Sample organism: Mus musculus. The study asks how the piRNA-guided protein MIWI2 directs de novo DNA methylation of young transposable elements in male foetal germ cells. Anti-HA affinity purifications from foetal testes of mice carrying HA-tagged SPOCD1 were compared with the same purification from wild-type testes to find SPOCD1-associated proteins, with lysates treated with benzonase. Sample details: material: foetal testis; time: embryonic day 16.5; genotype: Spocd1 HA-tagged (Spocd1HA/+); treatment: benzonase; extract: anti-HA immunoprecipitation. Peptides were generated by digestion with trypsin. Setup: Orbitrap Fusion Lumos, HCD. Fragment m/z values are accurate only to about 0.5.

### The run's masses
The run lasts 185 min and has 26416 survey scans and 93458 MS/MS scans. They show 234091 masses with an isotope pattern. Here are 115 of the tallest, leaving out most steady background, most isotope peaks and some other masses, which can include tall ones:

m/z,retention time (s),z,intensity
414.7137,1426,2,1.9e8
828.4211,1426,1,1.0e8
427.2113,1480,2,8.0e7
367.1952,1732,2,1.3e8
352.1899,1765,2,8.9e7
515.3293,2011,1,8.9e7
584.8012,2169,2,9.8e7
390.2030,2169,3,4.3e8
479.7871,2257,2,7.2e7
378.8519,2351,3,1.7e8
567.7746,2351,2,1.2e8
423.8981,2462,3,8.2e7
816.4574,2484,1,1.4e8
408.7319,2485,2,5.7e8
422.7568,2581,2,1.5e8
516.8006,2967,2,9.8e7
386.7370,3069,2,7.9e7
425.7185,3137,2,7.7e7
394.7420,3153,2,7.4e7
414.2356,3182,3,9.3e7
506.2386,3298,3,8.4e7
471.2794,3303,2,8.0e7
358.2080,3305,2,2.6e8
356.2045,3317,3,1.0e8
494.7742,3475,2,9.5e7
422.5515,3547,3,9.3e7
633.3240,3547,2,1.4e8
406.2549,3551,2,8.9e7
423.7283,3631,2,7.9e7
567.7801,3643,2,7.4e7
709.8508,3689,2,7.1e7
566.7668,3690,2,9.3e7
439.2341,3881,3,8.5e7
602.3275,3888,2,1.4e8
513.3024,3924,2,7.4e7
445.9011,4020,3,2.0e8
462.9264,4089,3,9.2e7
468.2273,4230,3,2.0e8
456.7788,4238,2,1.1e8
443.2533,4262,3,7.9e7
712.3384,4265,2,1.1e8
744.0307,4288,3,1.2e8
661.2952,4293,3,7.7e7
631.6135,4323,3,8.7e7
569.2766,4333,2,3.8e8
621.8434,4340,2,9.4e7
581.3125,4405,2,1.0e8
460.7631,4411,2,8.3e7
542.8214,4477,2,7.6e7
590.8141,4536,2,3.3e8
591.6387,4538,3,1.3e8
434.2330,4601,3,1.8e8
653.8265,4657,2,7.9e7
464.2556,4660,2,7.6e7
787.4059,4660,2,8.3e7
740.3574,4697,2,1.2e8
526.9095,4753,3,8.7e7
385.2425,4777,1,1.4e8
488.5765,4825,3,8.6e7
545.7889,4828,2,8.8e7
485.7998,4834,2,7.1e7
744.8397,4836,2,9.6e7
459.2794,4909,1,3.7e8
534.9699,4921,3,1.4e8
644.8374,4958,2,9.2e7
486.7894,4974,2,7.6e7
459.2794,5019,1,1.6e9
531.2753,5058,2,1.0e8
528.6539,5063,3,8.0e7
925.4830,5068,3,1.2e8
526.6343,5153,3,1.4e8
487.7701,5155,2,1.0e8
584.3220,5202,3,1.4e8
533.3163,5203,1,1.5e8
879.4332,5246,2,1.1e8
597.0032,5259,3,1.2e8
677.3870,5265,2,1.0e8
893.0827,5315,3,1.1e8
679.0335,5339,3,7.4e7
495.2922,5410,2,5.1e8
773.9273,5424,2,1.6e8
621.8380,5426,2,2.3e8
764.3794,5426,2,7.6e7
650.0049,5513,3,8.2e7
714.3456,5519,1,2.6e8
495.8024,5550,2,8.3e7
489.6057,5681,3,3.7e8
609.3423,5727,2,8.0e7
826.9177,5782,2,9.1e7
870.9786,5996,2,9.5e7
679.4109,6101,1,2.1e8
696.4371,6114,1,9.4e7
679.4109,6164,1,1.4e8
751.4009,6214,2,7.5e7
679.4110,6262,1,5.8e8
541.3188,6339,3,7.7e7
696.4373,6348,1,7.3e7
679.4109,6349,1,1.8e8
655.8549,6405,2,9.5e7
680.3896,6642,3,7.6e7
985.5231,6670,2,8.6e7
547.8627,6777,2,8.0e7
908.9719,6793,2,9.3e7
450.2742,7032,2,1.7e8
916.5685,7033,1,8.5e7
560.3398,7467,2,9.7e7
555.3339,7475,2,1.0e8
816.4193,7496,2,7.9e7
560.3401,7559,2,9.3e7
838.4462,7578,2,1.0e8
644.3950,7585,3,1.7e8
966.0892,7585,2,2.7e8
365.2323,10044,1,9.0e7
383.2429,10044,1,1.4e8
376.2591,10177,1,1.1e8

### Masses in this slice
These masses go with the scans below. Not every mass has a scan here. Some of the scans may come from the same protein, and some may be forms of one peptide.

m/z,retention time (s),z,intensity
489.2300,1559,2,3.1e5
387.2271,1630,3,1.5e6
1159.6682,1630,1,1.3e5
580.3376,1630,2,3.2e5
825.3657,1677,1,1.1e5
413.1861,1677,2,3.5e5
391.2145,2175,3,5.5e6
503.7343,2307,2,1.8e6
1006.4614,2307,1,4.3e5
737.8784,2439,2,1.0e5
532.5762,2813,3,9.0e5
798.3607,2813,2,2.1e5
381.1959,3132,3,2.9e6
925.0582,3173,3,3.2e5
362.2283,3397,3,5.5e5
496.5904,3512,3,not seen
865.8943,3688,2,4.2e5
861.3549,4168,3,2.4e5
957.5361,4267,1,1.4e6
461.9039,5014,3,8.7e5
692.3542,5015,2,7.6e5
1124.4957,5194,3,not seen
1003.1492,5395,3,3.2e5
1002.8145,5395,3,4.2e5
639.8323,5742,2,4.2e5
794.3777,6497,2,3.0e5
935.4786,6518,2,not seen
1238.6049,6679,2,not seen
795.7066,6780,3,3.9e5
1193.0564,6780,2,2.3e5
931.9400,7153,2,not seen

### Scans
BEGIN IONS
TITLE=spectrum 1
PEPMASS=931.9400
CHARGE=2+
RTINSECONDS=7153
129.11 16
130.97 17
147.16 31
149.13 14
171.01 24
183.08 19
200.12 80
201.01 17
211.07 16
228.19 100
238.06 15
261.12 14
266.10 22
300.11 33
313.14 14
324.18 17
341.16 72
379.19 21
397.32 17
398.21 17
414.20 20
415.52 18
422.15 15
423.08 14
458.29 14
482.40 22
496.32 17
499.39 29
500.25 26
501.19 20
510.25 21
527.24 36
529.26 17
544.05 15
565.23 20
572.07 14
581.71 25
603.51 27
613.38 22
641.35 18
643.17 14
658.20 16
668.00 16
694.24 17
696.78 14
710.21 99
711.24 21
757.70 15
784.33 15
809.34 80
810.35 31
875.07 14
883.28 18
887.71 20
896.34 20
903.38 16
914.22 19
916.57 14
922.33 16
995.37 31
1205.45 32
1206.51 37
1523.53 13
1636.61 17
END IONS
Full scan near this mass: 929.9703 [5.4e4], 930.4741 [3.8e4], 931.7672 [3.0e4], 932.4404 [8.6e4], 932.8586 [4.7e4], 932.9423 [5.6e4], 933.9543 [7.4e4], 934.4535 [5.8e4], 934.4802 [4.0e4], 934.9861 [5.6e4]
Top candidate: NLLGEMPLWVC(cam)QSC(cam)R (very strong, 99%)
Source protein: Protein FAM193B (Fam193b, Q3U2K0)
Assigned peaks: y3+ +SC(cam)R at 422.15; y5+ +C(cam)Q at 710.21; y6+ +V at 809.34; y7+ +W at 995.37; y9+ +PL at 1205.45; y9++ at 603.51; y14++ at 875.07; b2+ +NL at 228.19; b3+ +L at 341.16; b4+ +G at 398.21; b5+ +E at 527.24; b6+ +M at 658.20; b2-NH3+ at 211.07; b3-NH3+ at 324.18; b5-NH3+ at 510.25; b6-NH3+ at 641.35; a2+ at 200.12; a3+ at 313.14; y5+ 13C at 711.24; y6+ 13C at 810.35

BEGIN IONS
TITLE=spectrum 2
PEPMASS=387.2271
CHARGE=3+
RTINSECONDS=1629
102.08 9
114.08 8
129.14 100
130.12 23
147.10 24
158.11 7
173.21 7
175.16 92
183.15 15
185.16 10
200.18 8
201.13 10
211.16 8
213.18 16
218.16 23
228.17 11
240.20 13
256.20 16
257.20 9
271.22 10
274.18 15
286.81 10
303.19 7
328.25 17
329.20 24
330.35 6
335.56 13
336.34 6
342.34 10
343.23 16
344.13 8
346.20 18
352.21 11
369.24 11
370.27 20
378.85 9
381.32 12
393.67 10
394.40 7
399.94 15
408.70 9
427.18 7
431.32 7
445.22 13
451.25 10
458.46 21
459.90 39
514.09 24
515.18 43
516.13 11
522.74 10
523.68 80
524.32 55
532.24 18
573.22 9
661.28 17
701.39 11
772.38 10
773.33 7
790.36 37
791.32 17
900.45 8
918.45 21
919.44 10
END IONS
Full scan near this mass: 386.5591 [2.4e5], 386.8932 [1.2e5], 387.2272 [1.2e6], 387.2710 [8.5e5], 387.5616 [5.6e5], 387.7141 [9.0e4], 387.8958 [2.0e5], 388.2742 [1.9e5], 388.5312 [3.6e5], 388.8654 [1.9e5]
Top candidate: IKKEESVQAK (very strong, 99%)
Source protein: La-related protein 7 (Larp7, Q05CL8)
Assigned peaks: y1+ +K at 147.10; y2+ +A at 218.16; y3+ +Q at 346.20; y4+ +V at 445.22; y5+ +S at 532.24; y6+ +E at 661.28; y7+ +E at 790.36; y8+ +K at 918.45; y8++ at 459.90; y9++ +K at 523.68; b3+ +IKK at 370.27; y1-H2O+ at 129.14; y2-NH3+ at 201.13; y3-NH3+ at 329.20; y4-H2O+ at 427.18; y7-H2O+ at 772.38; b3-H2O+ at 352.21; a3+ at 342.34; parent-H2O+++ at 381.32; y7+ 13C at 791.32; y8+ 13C at 919.44

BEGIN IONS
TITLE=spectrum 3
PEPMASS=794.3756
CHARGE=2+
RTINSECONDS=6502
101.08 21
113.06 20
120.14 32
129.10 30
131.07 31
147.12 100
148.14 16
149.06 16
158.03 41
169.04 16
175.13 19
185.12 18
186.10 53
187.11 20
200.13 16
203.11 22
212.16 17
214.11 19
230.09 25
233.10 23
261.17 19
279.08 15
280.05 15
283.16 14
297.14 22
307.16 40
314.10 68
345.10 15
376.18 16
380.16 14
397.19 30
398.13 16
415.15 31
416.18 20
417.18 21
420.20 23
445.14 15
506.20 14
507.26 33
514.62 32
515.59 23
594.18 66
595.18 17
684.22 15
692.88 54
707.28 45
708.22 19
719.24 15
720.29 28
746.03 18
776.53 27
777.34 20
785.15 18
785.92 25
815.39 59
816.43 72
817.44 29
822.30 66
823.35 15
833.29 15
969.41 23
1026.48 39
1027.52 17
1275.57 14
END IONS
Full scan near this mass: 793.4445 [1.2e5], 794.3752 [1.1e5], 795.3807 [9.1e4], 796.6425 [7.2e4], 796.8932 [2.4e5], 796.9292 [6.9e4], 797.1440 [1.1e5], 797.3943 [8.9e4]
Top candidate: NAQTFGFDLSSLC(cam)K (very strong, 99%)
Source protein: Protein diaphanous homolog 3 (Diaph3, Q9Z207)
Assigned peaks: y1+ +K at 147.12; y2+ +C(cam) at 307.16; y3+ +L at 420.20; y4+ +S at 507.26; y5+ +S at 594.18; y6+ +L at 707.28; y7+ +D at 822.30; y8+ +F at 969.41; y9+ +G at 1026.48; b2+ +NA at 186.10; b3+ +Q at 314.10; b4+ +T at 415.15; y1-H2O+ at 129.10; b2-NH3+ at 169.04; b3-NH3+ at 297.14; b4-H2O+ at 397.19; a2+ at 158.03; parent-H2O++ at 785.15; F immonium at 120.14; y5+ 13C at 595.18; y6+ 13C at 708.22; y7+ 13C at 823.35; y9+ 13C at 1027.52

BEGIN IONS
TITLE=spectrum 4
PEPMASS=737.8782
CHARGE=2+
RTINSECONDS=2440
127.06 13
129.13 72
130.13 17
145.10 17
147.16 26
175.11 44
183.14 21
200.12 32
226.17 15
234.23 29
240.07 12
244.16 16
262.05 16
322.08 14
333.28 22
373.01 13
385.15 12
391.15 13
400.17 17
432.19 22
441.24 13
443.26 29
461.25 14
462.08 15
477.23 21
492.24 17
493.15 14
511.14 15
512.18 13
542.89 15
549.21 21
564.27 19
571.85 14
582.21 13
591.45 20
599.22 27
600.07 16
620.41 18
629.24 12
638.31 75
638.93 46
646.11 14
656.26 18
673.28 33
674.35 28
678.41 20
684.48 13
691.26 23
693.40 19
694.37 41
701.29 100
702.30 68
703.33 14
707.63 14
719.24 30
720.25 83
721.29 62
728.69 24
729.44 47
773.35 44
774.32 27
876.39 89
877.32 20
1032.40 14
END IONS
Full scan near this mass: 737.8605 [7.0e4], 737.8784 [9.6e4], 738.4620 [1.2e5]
Top candidate: AQKDGVGQAASEVSK (very strong, 99%)
Source protein: La-related protein 7 (Larp7, Q05CL8)
Assigned peaks: y1+ +K at 147.16; y2+ +S at 234.23; y3+ +V at 333.28; y5+ +SE at 549.21; y6+ +A at 620.41; y7+ +A at 691.26; y9+ +GQ at 876.39; b2+ +AQ at 200.12; b4+ +KD at 443.26; b6+ +GV at 599.22; y1-H2O+ at 129.13; b2-NH3+ at 183.14; y13++ or b7-H2O+ at 638.31; y9+ 13C at 877.32

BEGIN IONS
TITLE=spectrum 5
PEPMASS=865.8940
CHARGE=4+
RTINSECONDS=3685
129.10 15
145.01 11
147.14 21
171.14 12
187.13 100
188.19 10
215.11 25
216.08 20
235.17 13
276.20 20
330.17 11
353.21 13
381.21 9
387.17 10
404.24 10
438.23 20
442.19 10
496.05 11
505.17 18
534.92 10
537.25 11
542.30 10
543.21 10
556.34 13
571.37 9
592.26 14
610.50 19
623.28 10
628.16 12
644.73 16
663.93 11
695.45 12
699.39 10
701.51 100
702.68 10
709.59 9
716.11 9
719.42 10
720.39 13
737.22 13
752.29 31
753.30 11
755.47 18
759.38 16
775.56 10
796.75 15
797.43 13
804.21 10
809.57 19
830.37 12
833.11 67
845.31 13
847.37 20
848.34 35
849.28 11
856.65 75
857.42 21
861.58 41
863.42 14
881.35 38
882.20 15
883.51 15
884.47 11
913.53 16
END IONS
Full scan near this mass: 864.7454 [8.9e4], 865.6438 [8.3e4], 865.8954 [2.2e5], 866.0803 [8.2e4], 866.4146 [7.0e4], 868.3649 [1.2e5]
Top candidate: TISQIKLESEM(ox)ETDC(cam)KAPTAGSGQEC(cam)STQEK as its M+1 isotope (moderate, 80%); TISQIKLESEMETDC(cam)KAP(ox)TAGSGQEC(cam)STQEK as its M+1 isotope (very weak, 5%)
Positional isomers that this scan does not fully resolve.
Source protein: La-related protein 7 (Larp7, Q05CL8)
Assigned peaks for the leading candidate: y1+ +K at 147.14; y2+ +E at 276.20; y3+ +Q at 404.24; y5+ +ST at 592.26; y6+ +C(cam) at 752.29; y7+ +E at 881.35; b2+ +TI at 215.11; b5+ +SQI at 543.21; b8+ +KLE at 913.53; y1-H2O+ at 129.10; y3-NH3+ at 387.17; a2+ at 187.13; y4+ or y8++ at 505.17; y6+ 13C at 753.30; y7+ 13C at 882.20

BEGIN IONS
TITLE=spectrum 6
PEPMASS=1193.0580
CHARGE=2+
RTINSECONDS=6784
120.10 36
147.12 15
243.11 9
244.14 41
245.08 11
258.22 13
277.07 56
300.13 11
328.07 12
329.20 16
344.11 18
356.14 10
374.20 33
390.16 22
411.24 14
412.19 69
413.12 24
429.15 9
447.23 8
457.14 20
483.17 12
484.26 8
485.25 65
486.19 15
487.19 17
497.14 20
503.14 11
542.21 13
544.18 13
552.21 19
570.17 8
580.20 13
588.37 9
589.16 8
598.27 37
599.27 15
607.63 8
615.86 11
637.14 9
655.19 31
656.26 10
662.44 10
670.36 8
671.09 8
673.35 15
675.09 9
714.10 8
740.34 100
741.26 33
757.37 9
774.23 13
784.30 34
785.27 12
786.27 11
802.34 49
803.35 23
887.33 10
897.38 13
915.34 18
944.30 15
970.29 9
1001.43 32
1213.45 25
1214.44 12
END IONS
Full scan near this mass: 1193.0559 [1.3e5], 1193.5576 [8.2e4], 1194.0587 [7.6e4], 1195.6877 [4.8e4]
Top candidate: EPFELGELEQPN(deam)GGFPC(cam)APAPK (strong, 95%)
Source protein: Endophilin-A2 (Sh3gl1, Q62419)
Assigned peaks: y1+ +K at 147.12; y2+ +P at 244.14; y4+ +PA at 412.19; y5+ +A at 483.17; y7+ +PC(cam) at 740.34; y8+ +F at 887.33; y9+ +G at 944.30; y10+ +G at 1001.43; y12+ +PN(deam) at 1213.45; y12++ at 607.63; b3+ +EPF at 374.20; b4+ +E at 503.14; b6+ +LG at 673.35; b7+ +E at 802.34; b8+ +L at 915.34; b3-H2O+ at 356.14; b4-H2O+ at 485.25; b5-H2O+ at 598.27; b6-H2O+ at 655.19; b7-H2O+ at 784.30; b8-H2O+ at 897.38; a7+ at 774.23; F immonium at 120.10; y4+ 13C at 413.12; b4-H2O+ 13C at 486.19; b5-H2O+ 13C at 599.27; b6-H2O+ 13C at 656.26; y7+ 13C at 741.26; b7-H2O+ 13C at 785.27; b7+ 13C at 803.35; y12+ 13C at 1214.44

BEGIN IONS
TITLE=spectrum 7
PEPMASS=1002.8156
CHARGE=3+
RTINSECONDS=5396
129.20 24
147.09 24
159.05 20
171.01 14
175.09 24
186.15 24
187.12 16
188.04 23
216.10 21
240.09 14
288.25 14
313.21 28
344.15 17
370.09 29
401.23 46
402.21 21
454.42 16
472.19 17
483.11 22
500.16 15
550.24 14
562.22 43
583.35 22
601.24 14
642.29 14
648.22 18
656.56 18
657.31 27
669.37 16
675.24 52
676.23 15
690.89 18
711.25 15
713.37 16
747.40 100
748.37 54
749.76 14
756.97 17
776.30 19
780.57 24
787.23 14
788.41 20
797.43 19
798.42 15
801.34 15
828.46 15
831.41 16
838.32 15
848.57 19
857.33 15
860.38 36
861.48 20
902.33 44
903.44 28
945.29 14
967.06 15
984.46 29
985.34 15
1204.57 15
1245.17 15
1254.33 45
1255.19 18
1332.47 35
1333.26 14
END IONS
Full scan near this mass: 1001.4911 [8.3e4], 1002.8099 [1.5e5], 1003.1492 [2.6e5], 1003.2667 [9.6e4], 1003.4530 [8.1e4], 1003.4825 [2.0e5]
Top candidate: NTQGVTTISTPSKETEEGEDNLLC(cam)NLR (very strong, 99%)
Source protein: Integrator complex subunit 2 (Ints2, Q80UK8)
Assigned peaks: y1+ +R at 175.09; y2+ +L at 288.25; y4+ +C(cam)N at 562.22; y5+ +L at 675.24; y6+ +L at 788.41; y22++ at 1254.33; b2+ +NT at 216.10; b3+ +Q at 344.15; b4+ +G at 401.23; b5+ +V at 500.16; b6+ +T at 601.24; y5-H2O+ at 657.31; b5-NH3+ at 483.11; b8-H2O+ at 797.43; a2+ at 188.04; a5+ at 472.19; y11+ or y24++ at 1332.47; y5+ 13C at 676.23

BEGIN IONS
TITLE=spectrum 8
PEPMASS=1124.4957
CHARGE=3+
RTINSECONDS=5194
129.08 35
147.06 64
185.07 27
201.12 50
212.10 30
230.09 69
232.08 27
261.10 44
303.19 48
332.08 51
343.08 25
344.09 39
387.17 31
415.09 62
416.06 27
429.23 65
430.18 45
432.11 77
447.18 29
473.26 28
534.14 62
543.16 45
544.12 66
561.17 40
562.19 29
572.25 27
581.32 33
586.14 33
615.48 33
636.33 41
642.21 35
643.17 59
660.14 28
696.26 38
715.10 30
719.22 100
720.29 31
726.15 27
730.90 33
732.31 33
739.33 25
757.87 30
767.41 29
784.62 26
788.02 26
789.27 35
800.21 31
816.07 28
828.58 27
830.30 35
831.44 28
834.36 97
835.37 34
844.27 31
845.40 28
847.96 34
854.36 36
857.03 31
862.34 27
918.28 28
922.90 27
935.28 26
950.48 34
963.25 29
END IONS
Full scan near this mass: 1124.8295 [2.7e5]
Top candidate: QTMAEVFEKEQSIC(cam)AAEEQPTEDGQSDANK as its M+1 isotope (strong, 90%)
Source protein: Translocation protein SEC63 homolog (Sec63, Q8VHE0)
Assigned peaks: y1+ +K at 147.06; y2+ +N at 261.10; y3+ +A at 332.08; y4+ +D at 447.18; y5+ +S at 534.14; y7+ +GQ at 719.22; y8+ +D at 834.36; y9+ +E at 963.25; b2+ +QT at 230.09; b4+ +MA at 432.11; b5+ +E at 561.17; b6+ +V at 660.14; y1-H2O+ at 129.08; b3-H2O+ at 343.08; b5-H2O+ at 543.16; b6-H2O+ at 642.21; b7-H2O+ at 789.27; b8-H2O+ at 918.28; y7+ 13C at 720.29; y8+ 13C at 835.37

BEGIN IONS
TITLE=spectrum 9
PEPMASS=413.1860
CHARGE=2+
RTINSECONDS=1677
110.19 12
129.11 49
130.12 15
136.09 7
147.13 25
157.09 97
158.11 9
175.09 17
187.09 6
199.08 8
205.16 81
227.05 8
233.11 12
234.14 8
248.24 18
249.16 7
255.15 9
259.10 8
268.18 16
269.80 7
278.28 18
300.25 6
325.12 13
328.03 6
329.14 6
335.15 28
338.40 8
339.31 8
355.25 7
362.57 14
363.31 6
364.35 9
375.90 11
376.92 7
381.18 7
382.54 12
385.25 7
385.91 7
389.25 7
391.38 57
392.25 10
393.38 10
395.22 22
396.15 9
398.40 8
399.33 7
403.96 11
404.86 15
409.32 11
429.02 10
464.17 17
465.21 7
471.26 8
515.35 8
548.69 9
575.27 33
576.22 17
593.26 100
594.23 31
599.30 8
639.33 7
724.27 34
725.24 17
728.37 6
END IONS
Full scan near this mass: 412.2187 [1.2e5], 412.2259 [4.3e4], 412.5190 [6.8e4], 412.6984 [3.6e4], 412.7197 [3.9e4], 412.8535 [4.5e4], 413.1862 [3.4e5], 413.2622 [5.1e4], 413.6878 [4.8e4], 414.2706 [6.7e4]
Top candidate: TMEESTK (very strong, 99%)
Source protein: La-related protein 7 (Larp7, Q05CL8)
Assigned peaks: y1+ +K at 147.13; y2+ +T at 248.24; y3+ +S at 335.15; y4+ +E at 464.17; y5+ +E at 593.26; y6+ +M at 724.27; b2+ +TM at 233.11; y1-H2O+ at 129.11; a2+ at 205.16; y4+ 13C at 465.21; y5+ 13C at 594.23; y6+ 13C at 725.24

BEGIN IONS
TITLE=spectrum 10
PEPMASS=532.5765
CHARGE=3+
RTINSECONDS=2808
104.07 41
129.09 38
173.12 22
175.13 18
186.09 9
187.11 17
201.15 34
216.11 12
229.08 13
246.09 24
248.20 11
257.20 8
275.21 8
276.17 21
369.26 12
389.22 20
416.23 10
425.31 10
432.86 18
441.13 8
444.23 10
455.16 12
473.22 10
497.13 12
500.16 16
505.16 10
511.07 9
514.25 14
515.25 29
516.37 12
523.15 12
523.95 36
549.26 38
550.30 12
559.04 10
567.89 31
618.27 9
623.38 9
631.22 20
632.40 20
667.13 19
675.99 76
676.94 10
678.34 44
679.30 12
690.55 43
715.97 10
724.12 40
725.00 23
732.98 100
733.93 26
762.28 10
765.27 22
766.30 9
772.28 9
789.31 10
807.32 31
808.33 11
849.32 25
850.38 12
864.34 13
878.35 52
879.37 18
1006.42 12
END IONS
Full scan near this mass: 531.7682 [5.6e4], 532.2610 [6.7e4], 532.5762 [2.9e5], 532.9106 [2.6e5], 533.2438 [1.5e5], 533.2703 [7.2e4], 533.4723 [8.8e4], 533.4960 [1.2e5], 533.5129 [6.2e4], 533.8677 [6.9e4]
Top candidate: MNSEKQAEEC(cam)ITR (very strong, 99%)
Source protein: Glutathione S-transferase LANCL1 (Lancl1, O89112)
Assigned peaks: y1+ +R at 175.13; y2+ +T at 276.17; y3+ +I at 389.22; y4+ +C(cam) at 549.26; y4++ at 275.21; y5+ +E at 678.34; y6+ +E at 807.32; y7+ +A at 878.35; y8+ +Q at 1006.42; y9++ +K at 567.89; y11++ +SE at 675.99; y12++ +N at 732.98; b2+ +MN at 246.09; b7+ at 789.31; b9++ +EE at 523.95; b2-NH3+ at 229.08; b9-H2O++ at 515.25; M immonium at 104.07; y4+ 13C at 550.30; y5+ 13C at 679.30; y6+ 13C at 808.33; y7+ 13C at 879.37

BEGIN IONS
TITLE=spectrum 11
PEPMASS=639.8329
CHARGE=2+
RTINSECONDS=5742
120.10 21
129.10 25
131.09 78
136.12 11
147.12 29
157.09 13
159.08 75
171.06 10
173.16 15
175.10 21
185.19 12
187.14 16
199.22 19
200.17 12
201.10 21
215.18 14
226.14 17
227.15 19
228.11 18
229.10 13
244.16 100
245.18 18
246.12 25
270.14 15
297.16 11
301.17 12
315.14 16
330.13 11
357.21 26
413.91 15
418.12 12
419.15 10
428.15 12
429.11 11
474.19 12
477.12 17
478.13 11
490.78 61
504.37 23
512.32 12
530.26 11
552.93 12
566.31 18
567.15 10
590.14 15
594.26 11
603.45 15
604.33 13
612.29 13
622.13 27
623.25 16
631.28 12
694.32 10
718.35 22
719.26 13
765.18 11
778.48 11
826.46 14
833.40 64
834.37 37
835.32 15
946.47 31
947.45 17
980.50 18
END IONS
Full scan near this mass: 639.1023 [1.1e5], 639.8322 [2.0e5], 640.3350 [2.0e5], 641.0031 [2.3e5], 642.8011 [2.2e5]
Top candidate: SASSLDDVFLPK (very strong, 99%)
Source protein: Protein FAM193B (Fam193b, Q3U2K0)
Assigned peaks: y1+ +K at 147.12; y2+ +P at 244.16; y3+ +L at 357.21; y4+ +F at 504.37; y5+ +V at 603.45; y6+ +D at 718.35; y7+ +D at 833.40; y8+ +L at 946.47; b2+ +SA at 159.08; b3+ +S at 246.12; y1-H2O+ at 129.10; y2-H2O+ at 226.14; y2-NH3+ at 227.15; b4-H2O+ at 315.14; b5-H2O+ at 428.15; a2+ at 131.09; F immonium at 120.10; y6+ 13C at 719.26; y7+ 13C at 834.37; y8+ 13C at 947.45

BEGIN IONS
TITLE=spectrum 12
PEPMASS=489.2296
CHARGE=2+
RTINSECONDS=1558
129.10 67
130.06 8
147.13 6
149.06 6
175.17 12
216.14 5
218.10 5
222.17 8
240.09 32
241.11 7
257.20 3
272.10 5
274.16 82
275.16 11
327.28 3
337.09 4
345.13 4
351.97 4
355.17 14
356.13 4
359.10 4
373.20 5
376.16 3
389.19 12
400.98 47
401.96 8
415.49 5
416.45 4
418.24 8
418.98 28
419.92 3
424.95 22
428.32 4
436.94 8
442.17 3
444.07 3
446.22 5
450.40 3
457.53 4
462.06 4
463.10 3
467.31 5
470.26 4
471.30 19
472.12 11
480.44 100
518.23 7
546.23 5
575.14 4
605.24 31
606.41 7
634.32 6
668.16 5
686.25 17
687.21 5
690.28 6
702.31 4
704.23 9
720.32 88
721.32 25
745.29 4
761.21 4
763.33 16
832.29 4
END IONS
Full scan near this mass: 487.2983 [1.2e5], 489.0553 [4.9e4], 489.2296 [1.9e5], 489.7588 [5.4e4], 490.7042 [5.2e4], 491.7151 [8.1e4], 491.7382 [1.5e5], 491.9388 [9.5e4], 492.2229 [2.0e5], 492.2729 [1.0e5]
Top candidate: EKDSEDVR (very strong, 99%)
Source protein: La-related protein 4 (Larp4, Q8BWW4)
Assigned peaks: y1+ +R at 175.17; y2+ +V at 274.16; y3+ +D at 389.19; y4+ +E at 518.23; y5+ +S at 605.24; y6+ +D at 720.32; y7++ +K at 424.95; b3+ +EKD at 373.20; b6+ +SED at 704.23; y2-NH3+ at 257.20; y6-H2O+ at 702.31; b2-H2O+ at 240.09; b3-H2O+ at 355.17; b4-H2O+ at 442.17; b6-H2O+ at 686.25; a3+ at 345.13; parent-H2O++ at 480.44; y5+ 13C at 606.41; y6+ 13C at 721.32

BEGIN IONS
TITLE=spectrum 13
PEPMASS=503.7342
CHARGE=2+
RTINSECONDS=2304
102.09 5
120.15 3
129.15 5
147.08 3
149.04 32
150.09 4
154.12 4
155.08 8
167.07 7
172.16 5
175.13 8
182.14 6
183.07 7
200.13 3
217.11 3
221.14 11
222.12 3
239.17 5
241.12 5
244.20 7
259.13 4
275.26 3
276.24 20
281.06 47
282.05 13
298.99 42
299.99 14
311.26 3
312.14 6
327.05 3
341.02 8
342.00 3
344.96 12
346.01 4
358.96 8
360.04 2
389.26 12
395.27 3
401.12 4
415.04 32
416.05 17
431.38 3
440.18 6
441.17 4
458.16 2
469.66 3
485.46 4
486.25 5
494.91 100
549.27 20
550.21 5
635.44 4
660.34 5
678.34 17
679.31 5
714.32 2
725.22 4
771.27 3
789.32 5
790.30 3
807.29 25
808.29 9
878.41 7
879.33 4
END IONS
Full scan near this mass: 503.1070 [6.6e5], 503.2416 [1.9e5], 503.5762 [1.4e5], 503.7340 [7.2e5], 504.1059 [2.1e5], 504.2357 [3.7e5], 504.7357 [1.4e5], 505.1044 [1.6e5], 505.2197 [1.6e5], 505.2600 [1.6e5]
Relative to scan 10, the neutral mass is about 589.25 Da lighter. The peaks in common include that scan's y1+, y2+, y3+, y4+, y5+, y6+ and y7+. Moved by the same mass: that scan's b7+ to 200.13 (b2+ here).
Top candidate: QAEEC(cam)ITR (very strong, 99%)
Source protein: Glutathione S-transferase LANCL1 (Lancl1, O89112)
Assigned peaks: y1+ +R at 175.13; y2+ +T at 276.24; y3+ +I at 389.26; y4+ +C(cam) at 549.27; y5+ +E at 678.34; y6+ +E at 807.29; y7+ +A at 878.41; b2+ +QA at 200.13; b4+ +EE at 458.16; y2-NH3+ at 259.13; y5-H2O+ at 660.34; y6-H2O+ at 789.32; b2-H2O+ at 182.14; b2-NH3+ at 183.07; b3-NH3+ at 312.14; b4-H2O+ at 440.18; b6-NH3+ at 714.32; a2+ at 172.16; parent-H2O++ at 494.91; y4+ 13C at 550.21; y5+ 13C at 679.31; y6+ 13C at 808.29; y7+ 13C at 879.33

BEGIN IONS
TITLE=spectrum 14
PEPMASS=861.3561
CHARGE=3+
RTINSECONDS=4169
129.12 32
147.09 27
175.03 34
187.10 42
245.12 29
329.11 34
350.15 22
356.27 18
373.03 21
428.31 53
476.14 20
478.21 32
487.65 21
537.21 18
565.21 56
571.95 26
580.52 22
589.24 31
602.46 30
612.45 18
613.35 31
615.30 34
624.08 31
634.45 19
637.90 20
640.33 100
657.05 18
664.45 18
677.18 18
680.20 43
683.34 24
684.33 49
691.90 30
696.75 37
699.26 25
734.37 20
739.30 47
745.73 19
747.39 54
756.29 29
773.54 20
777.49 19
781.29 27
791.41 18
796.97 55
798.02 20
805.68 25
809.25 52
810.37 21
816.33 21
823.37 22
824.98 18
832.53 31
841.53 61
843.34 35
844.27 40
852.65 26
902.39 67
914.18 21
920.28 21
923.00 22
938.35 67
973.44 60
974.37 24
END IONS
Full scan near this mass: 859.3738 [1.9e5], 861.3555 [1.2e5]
Top candidate: FAHSGLAC(cam)EADEGLGEEEDSSSER (very strong, 99%)
Source protein: Protein FAM193B (Fam193b, Q3U2K0)
Assigned peaks: y1+ +R at 175.03; y4+ +SSE at 478.21; y5+ +S at 565.21; y6+ +D at 680.20; y7+ +E at 809.25; y8+ +E at 938.35; b3+ +FAH at 356.27; b6+ +SGL at 613.35; b7+ +A at 684.33; b8+ +C(cam) at 844.27; b9+ +E at 973.44; y8-H2O+ at 920.28; b13-H2O++ at 664.45; a8+ at 816.33; y7+ 13C at 810.37; b9+ 13C at 974.37

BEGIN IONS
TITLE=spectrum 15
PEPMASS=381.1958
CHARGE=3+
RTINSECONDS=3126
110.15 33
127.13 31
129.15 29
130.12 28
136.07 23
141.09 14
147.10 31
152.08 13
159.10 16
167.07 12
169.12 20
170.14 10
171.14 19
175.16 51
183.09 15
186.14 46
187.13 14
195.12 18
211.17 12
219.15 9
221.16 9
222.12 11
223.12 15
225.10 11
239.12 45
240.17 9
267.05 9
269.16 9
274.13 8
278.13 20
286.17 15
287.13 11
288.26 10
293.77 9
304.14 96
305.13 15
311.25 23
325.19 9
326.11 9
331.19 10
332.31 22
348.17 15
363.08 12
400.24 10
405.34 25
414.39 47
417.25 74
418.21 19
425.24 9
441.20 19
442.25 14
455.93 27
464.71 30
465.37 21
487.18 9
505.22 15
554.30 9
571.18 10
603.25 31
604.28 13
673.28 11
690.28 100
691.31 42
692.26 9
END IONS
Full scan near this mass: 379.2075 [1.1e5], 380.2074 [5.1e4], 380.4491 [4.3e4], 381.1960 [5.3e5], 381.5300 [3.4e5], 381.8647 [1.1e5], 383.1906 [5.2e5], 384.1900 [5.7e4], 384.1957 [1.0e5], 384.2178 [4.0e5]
Top candidate: NVTHSWIER (very strong, 98%)
Source protein: La-related protein 7 (Larp7, Q05CL8)
Assigned peaks: y1+ +R at 175.16; y2+ +E at 304.14; y3+ +I at 417.25; y4+ +W at 603.25; y5+ +S at 690.28; y6++ +H at 414.39; y7++ +T at 464.71; b6++ at 363.08; y2-H2O+ at 286.17; a2+ at 186.14; H immonium at 110.15; W immonium at 159.10; y3+ 13C at 418.21; y4+ 13C at 604.28; y5+ 13C at 691.31

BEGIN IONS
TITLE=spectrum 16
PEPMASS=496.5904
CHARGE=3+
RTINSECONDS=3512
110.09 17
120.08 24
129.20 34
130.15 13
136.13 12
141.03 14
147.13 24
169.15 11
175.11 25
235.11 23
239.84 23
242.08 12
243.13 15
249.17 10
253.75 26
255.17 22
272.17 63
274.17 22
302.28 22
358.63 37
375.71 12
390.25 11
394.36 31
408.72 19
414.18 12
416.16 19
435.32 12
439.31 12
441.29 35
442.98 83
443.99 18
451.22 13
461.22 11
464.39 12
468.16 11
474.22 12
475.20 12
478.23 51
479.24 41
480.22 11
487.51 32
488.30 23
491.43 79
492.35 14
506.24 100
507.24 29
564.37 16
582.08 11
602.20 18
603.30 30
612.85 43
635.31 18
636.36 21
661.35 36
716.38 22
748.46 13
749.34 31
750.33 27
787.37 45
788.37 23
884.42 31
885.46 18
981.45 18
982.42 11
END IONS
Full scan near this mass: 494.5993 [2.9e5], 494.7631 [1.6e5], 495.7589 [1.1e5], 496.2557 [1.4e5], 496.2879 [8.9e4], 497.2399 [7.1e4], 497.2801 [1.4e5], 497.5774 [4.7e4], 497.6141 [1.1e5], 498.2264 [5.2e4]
Top candidate: RDPHPPPWTEVR as its M+1 isotope (very strong, 99%)
Source protein: Protein FAM193B (Fam193b, Q3U2K0)
Assigned peaks: y1+ +R at 175.11; y2+ +V at 274.17; y6+ at 787.37; y6++ at 394.36; y7+ +P at 884.42; y7++ at 442.98; y8+ +P at 981.45; y8++ at 491.43; b2+ +RD at 272.17; b4+ +PH at 506.24; b4++ at 253.75; b5+ +P at 603.30; b5++ at 302.28; b7-H2O++ at 390.25; a1+ at 129.20; H immonium at 110.09; b4+ 13C at 507.24; y6+ 13C at 788.37; y7+ 13C at 885.46; y8+ 13C at 982.42

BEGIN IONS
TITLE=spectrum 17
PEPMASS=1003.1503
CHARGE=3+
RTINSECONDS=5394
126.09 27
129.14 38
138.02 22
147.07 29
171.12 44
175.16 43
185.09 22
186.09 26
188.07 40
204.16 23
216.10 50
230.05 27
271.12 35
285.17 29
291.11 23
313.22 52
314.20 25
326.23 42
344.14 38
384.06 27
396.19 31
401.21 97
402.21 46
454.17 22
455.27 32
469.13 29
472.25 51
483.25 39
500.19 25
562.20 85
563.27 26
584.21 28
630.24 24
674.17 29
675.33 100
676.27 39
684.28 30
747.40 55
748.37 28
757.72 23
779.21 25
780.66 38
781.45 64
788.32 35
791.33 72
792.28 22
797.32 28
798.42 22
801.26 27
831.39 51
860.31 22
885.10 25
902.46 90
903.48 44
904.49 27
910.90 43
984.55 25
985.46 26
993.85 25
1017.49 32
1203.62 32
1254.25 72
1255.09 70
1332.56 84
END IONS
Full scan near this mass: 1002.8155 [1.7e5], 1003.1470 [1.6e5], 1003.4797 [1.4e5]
Top candidate: NTQGVTTISTPSKETEEGEDNLLC(cam)NLR as its M+1 isotope (very strong, 99%)
Source protein: Integrator complex subunit 2 (Ints2, Q80UK8)
Assigned peaks: y1+ +R at 175.16; y3+ +NL at 402.21; y4+ +C(cam) at 562.20; y5+ +L at 675.33; y6+ +L at 788.32; y8+ +DN at 1017.49; y11+ +EGE at 1332.56; y15++ at 910.90; y22++ at 1254.25; b2+ +NT at 216.10; b3+ +Q at 344.14; b4+ +G at 401.21; b5+ +V at 500.19; b4-NH3+ at 384.06; b5-NH3+ at 483.25; b6-NH3+ at 584.21; b7-H2O+ at 684.28; b10-H2O+ at 985.46; a2+ at 188.07; y7+ or b9+ at 902.46; y10+ or y21++ at 1203.62; y4+ 13C at 563.27; y5+ 13C at 676.27

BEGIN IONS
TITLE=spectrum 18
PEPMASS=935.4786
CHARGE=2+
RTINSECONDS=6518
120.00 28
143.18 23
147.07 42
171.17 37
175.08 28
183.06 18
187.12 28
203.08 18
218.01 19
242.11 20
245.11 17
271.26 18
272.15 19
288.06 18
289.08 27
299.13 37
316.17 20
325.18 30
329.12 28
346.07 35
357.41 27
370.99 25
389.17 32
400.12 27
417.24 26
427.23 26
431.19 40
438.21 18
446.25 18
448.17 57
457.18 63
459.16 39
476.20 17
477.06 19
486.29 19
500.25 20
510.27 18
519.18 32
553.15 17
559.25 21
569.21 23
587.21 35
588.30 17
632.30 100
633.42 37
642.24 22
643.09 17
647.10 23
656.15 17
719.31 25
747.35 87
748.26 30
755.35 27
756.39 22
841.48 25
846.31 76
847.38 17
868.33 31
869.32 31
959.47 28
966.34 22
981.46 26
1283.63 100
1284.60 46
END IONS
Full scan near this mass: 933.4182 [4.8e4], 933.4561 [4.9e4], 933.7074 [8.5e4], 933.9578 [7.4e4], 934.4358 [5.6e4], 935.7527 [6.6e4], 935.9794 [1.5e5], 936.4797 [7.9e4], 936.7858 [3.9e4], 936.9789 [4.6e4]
Top candidate: GLQC(cam)GAPLNLVDLAGSER (very strong, 99%)
Source protein: Kinesin-like protein KIFC1 (Kifc1, Q9QWT9)
Assigned peaks: y1+ +R at 175.08; y4+ +GSE at 448.17; y5+ +A at 519.18; y6+ +L at 632.30; y7+ +D at 747.35; y8+ +V at 846.31; y9+ +L at 959.47; y12+ +PLN at 1283.63; y12++ at 642.24; b2+ +GL at 171.17; b3+ +Q at 299.13; b4+ +C(cam) at 459.16; b6+ +GA at 587.21; b6-H2O+ at 569.21; a2+ at 143.18; a3+ at 271.26; a6+ at 559.25; a4+ or y4-NH3+ at 431.19; b6+ 13C at 588.30; y6+ 13C at 633.42; y7+ 13C at 748.26; y8+ 13C at 847.38; y12+ 13C at 1284.60

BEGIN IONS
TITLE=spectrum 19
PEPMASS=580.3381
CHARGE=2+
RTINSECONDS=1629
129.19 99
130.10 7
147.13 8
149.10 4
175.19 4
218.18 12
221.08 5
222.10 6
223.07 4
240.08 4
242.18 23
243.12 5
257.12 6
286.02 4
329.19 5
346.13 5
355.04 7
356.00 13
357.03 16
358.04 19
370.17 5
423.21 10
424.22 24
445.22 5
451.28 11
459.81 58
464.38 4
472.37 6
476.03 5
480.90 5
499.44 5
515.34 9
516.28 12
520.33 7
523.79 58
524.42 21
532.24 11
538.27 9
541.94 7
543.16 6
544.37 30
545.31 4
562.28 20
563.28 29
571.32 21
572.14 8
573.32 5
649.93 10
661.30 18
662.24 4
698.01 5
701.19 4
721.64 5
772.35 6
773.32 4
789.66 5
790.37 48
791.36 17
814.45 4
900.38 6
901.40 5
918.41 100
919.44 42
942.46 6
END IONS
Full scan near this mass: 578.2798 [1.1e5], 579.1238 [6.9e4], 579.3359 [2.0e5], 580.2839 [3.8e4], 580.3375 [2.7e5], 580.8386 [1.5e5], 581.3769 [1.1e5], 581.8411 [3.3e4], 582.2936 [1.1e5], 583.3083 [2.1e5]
Same neutral mass as scan 2, in a different charge state and at about the same time. The peaks in common include that scan's y3+, y4+, y5+, y6+, y7+, y8+, y8++ and y9++.
Top candidate: IKKEESVQAK (very strong, 99%)
Source protein: La-related protein 7 (Larp7, Q05CL8)
Assigned peaks: y1+ +K at 147.13; y2+ +A at 218.18; y3+ +Q at 346.13; y4+ +V at 445.22; y5+ +S at 532.24; y6+ +E at 661.30; y7+ +E at 790.37; y8+ +K at 918.41; y8++ at 459.81; y9++ +K at 523.79; b2+ +IK at 242.18; b3+ +K at 370.17; b7+ at 814.45; b8+ +Q at 942.46; y1-H2O+ at 129.19; y3-NH3+ at 329.19; y7-H2O+ at 772.35; y8-H2O+ at 900.38; parent-H2O++ at 571.32; y6+ 13C at 662.24; y7+ 13C at 791.36; y8+ 13C at 919.44

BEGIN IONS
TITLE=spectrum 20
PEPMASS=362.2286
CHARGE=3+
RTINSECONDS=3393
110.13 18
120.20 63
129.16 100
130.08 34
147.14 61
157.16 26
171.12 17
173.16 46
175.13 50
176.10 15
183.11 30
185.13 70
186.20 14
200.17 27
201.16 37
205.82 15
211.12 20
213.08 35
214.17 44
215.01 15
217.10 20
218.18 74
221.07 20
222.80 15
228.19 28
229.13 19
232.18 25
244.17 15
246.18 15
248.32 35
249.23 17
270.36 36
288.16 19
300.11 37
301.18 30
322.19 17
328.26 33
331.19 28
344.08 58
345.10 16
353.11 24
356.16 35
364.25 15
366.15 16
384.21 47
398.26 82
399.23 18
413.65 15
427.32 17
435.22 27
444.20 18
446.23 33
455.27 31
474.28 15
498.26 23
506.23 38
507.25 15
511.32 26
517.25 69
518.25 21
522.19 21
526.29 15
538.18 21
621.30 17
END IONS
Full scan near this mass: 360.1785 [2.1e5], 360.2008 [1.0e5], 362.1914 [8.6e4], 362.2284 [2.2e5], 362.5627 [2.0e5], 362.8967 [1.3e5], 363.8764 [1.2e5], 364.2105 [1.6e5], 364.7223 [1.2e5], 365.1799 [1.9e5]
Top candidate: VKQVLADIAK (very strong, 99%)
Source protein: La-related protein 7 (Larp7, Q05CL8)
Assigned peaks: y1+ +K at 147.14; y2+ +A at 218.18; y3+ +I at 331.19; y4+ +D at 446.23; y5+ +A at 517.25; b2+ +VK at 228.19; b3+ +Q at 356.16; b4+ +V at 455.27; b2-NH3+ at 211.12; a3+ at 328.26; a4+ at 427.32; y5+ 13C at 518.25

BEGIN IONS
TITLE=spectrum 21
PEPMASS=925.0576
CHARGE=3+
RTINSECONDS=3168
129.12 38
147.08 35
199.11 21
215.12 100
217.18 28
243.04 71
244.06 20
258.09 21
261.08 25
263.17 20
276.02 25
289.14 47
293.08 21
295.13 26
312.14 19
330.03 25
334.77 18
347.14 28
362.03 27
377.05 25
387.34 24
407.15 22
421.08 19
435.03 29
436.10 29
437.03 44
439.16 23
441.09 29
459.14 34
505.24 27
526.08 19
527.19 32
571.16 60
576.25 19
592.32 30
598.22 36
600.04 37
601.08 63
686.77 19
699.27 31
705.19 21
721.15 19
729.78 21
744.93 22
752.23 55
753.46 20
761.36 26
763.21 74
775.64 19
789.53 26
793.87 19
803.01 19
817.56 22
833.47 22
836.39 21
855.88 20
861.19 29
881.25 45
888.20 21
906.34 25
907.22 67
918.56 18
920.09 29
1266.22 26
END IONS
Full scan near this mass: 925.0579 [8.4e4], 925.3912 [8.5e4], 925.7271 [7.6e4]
Top candidate: LESEMETDC(cam)KAPTAGSGQEC(cam)STQEK (strong, 90%)
Source protein: La-related protein 7 (Larp7, Q05CL8)
Assigned peaks: y1+ +K at 147.08; y2+ +E at 276.02; y4+ +TQ at 505.24; y5+ +S at 592.32; y6+ +C(cam) at 752.23; y7+ +E at 881.25; y15++ at 775.64; y17++ +C(cam)K at 920.09; y23++ at 1266.22; b2+ +LE at 243.04; b3+ +S at 330.03; b4+ +E at 459.14; y1-H2O+ at 129.12; y2-H2O+ at 258.09; b3-H2O+ at 312.14; a2+ at 215.12; b4-H2O+ or y7++ at 441.09

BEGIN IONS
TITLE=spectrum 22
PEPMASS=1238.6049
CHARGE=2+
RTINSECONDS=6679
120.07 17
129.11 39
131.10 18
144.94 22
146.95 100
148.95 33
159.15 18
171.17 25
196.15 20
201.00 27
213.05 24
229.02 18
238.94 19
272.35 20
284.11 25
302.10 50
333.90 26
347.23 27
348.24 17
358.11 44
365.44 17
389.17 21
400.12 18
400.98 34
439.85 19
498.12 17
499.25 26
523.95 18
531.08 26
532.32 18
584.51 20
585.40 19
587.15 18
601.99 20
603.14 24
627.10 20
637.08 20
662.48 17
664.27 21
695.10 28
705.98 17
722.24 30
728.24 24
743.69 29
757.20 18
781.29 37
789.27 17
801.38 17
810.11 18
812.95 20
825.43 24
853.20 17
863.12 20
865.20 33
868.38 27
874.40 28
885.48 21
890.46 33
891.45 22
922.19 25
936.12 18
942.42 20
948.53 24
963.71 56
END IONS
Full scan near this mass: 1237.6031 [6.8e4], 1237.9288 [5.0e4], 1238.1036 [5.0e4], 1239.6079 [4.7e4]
Top candidate: none found

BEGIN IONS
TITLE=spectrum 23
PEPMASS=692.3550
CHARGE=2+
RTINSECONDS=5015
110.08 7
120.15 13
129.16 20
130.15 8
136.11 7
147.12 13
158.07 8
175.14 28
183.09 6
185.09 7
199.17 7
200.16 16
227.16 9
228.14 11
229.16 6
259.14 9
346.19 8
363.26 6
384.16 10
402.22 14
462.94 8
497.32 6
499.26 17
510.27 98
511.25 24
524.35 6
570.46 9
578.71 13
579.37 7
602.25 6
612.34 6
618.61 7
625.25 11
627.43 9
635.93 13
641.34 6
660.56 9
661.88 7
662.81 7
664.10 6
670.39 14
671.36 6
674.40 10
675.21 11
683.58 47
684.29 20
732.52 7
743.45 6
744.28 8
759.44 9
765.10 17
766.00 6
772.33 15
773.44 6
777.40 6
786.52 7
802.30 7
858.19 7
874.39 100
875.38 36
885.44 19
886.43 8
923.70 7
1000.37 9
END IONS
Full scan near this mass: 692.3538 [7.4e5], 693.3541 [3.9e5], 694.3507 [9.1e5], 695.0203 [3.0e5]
Top candidate: INRDLFDFSTR (very strong, 99%)
Source protein: WD repeat-containing protein 18 (Wdr18, Q4VBE8)
Assigned peaks: y1+ +R at 175.14; y3+ +ST at 363.26; y4+ +F at 510.27; y5+ +D at 625.25; y6+ +F at 772.33; y7+ +L at 885.44; y8+ +D at 1000.37; y9++ +R at 578.71; y10++ +N at 635.93; b2+ +IN at 228.14; b3+ +R at 384.16; b4+ +D at 499.26; b5+ +L at 612.34; b6+ +F at 759.44; b7+ +D at 874.39; y1-NH3+ at 158.07; y2-NH3+ at 259.14; y3-NH3+ at 346.19; a2+ at 200.16; parent-H2O++ at 683.58; F immonium at 120.15; y4+ 13C at 511.25; y6+ 13C at 773.44; b7+ 13C at 875.38; y7+ 13C at 886.43

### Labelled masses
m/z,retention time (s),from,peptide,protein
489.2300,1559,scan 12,EKDSEDVR,Larp4
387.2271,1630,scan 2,IKKEESVQAK,Larp7
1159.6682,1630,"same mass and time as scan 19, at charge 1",IKKEESVQAK,Larp7
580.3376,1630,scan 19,IKKEESVQAK,Larp7
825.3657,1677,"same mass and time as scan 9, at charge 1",TMEESTK,Larp7
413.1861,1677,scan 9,TMEESTK,Larp7
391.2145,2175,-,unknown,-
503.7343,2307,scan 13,QAEEC(cam)ITR,Lancl1
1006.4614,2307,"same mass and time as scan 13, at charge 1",QAEEC(cam)ITR,Lancl1
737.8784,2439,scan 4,AQKDGVGQAASEVSK,Larp7
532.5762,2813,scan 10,MNSEKQAEEC(cam)ITR,Lancl1
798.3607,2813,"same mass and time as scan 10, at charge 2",MNSEKQAEEC(cam)ITR,Lancl1
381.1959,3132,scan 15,NVTHSWIER,Larp7
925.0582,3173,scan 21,LESEMETDC(cam)KAPTAGSGQEC(cam)STQEK,Larp7
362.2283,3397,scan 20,VKQVLADIAK,Larp7
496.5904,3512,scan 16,RDPHPPPWTEVR as its M+1 isotope,Fam193b
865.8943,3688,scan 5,TISQIKLESEM(ox)ETDC(cam)KAPTAGSGQEC(cam)STQEK as its M+1 isotope (site uncertain),Larp7
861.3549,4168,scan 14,FAHSGLAC(cam)EADEGLGEEEDSSSER,Fam193b
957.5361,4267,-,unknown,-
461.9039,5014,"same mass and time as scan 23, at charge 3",INRDLFDFSTR,Wdr18
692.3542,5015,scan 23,INRDLFDFSTR,Wdr18
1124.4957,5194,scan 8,QTMAEVFEKEQSIC(cam)AAEEQPTEDGQSDANK as its M+1 isotope,Sec63
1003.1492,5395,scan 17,NTQGVTTISTPSKETEEGEDNLLC(cam)NLR as its M+1 isotope,Ints2
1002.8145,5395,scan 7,NTQGVTTISTPSKETEEGEDNLLC(cam)NLR,Ints2
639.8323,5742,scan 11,SASSLDDVFLPK,Fam193b
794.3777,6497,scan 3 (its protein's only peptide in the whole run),NAQTFGFDLSSLC(cam)K,Diaph3 (rests on one peptide)
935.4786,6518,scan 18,GLQC(cam)GAPLNLVDLAGSER,Kifc1
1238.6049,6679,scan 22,unknown,-
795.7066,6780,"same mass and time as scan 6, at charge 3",EPFELGELEQPN(deam)GGFPC(cam)APAPK,Sh3gl1
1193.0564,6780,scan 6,EPFELGELEQPN(deam)GGFPC(cam)APAPK,Sh3gl1
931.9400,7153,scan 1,NLLGEMPLWVC(cam)QSC(cam)R,Fam193b

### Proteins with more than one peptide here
- Scans 1, 11, 14 and 16: 4 peptides of Protein FAM193B (Fam193b, Q3U2K0). These scans cover residues 121-135, 369-392, 633-644 and 831-842 of its 892 residues.
- Scans 2, 4, 5, 9, 15, 19, 20 and 21: 7 peptides of La-related protein 7 (Larp7, Q05CL8). These scans cover residues 8-14, 25-34, 129-137, 222-231, 311-325 and 401-431 of its 570 residues.
- Scans 10 and 13: 2 peptides of Glutathione S-transferase LANCL1 (Lancl1, O89112). These scans cover residues 124-136 of its 399 residues.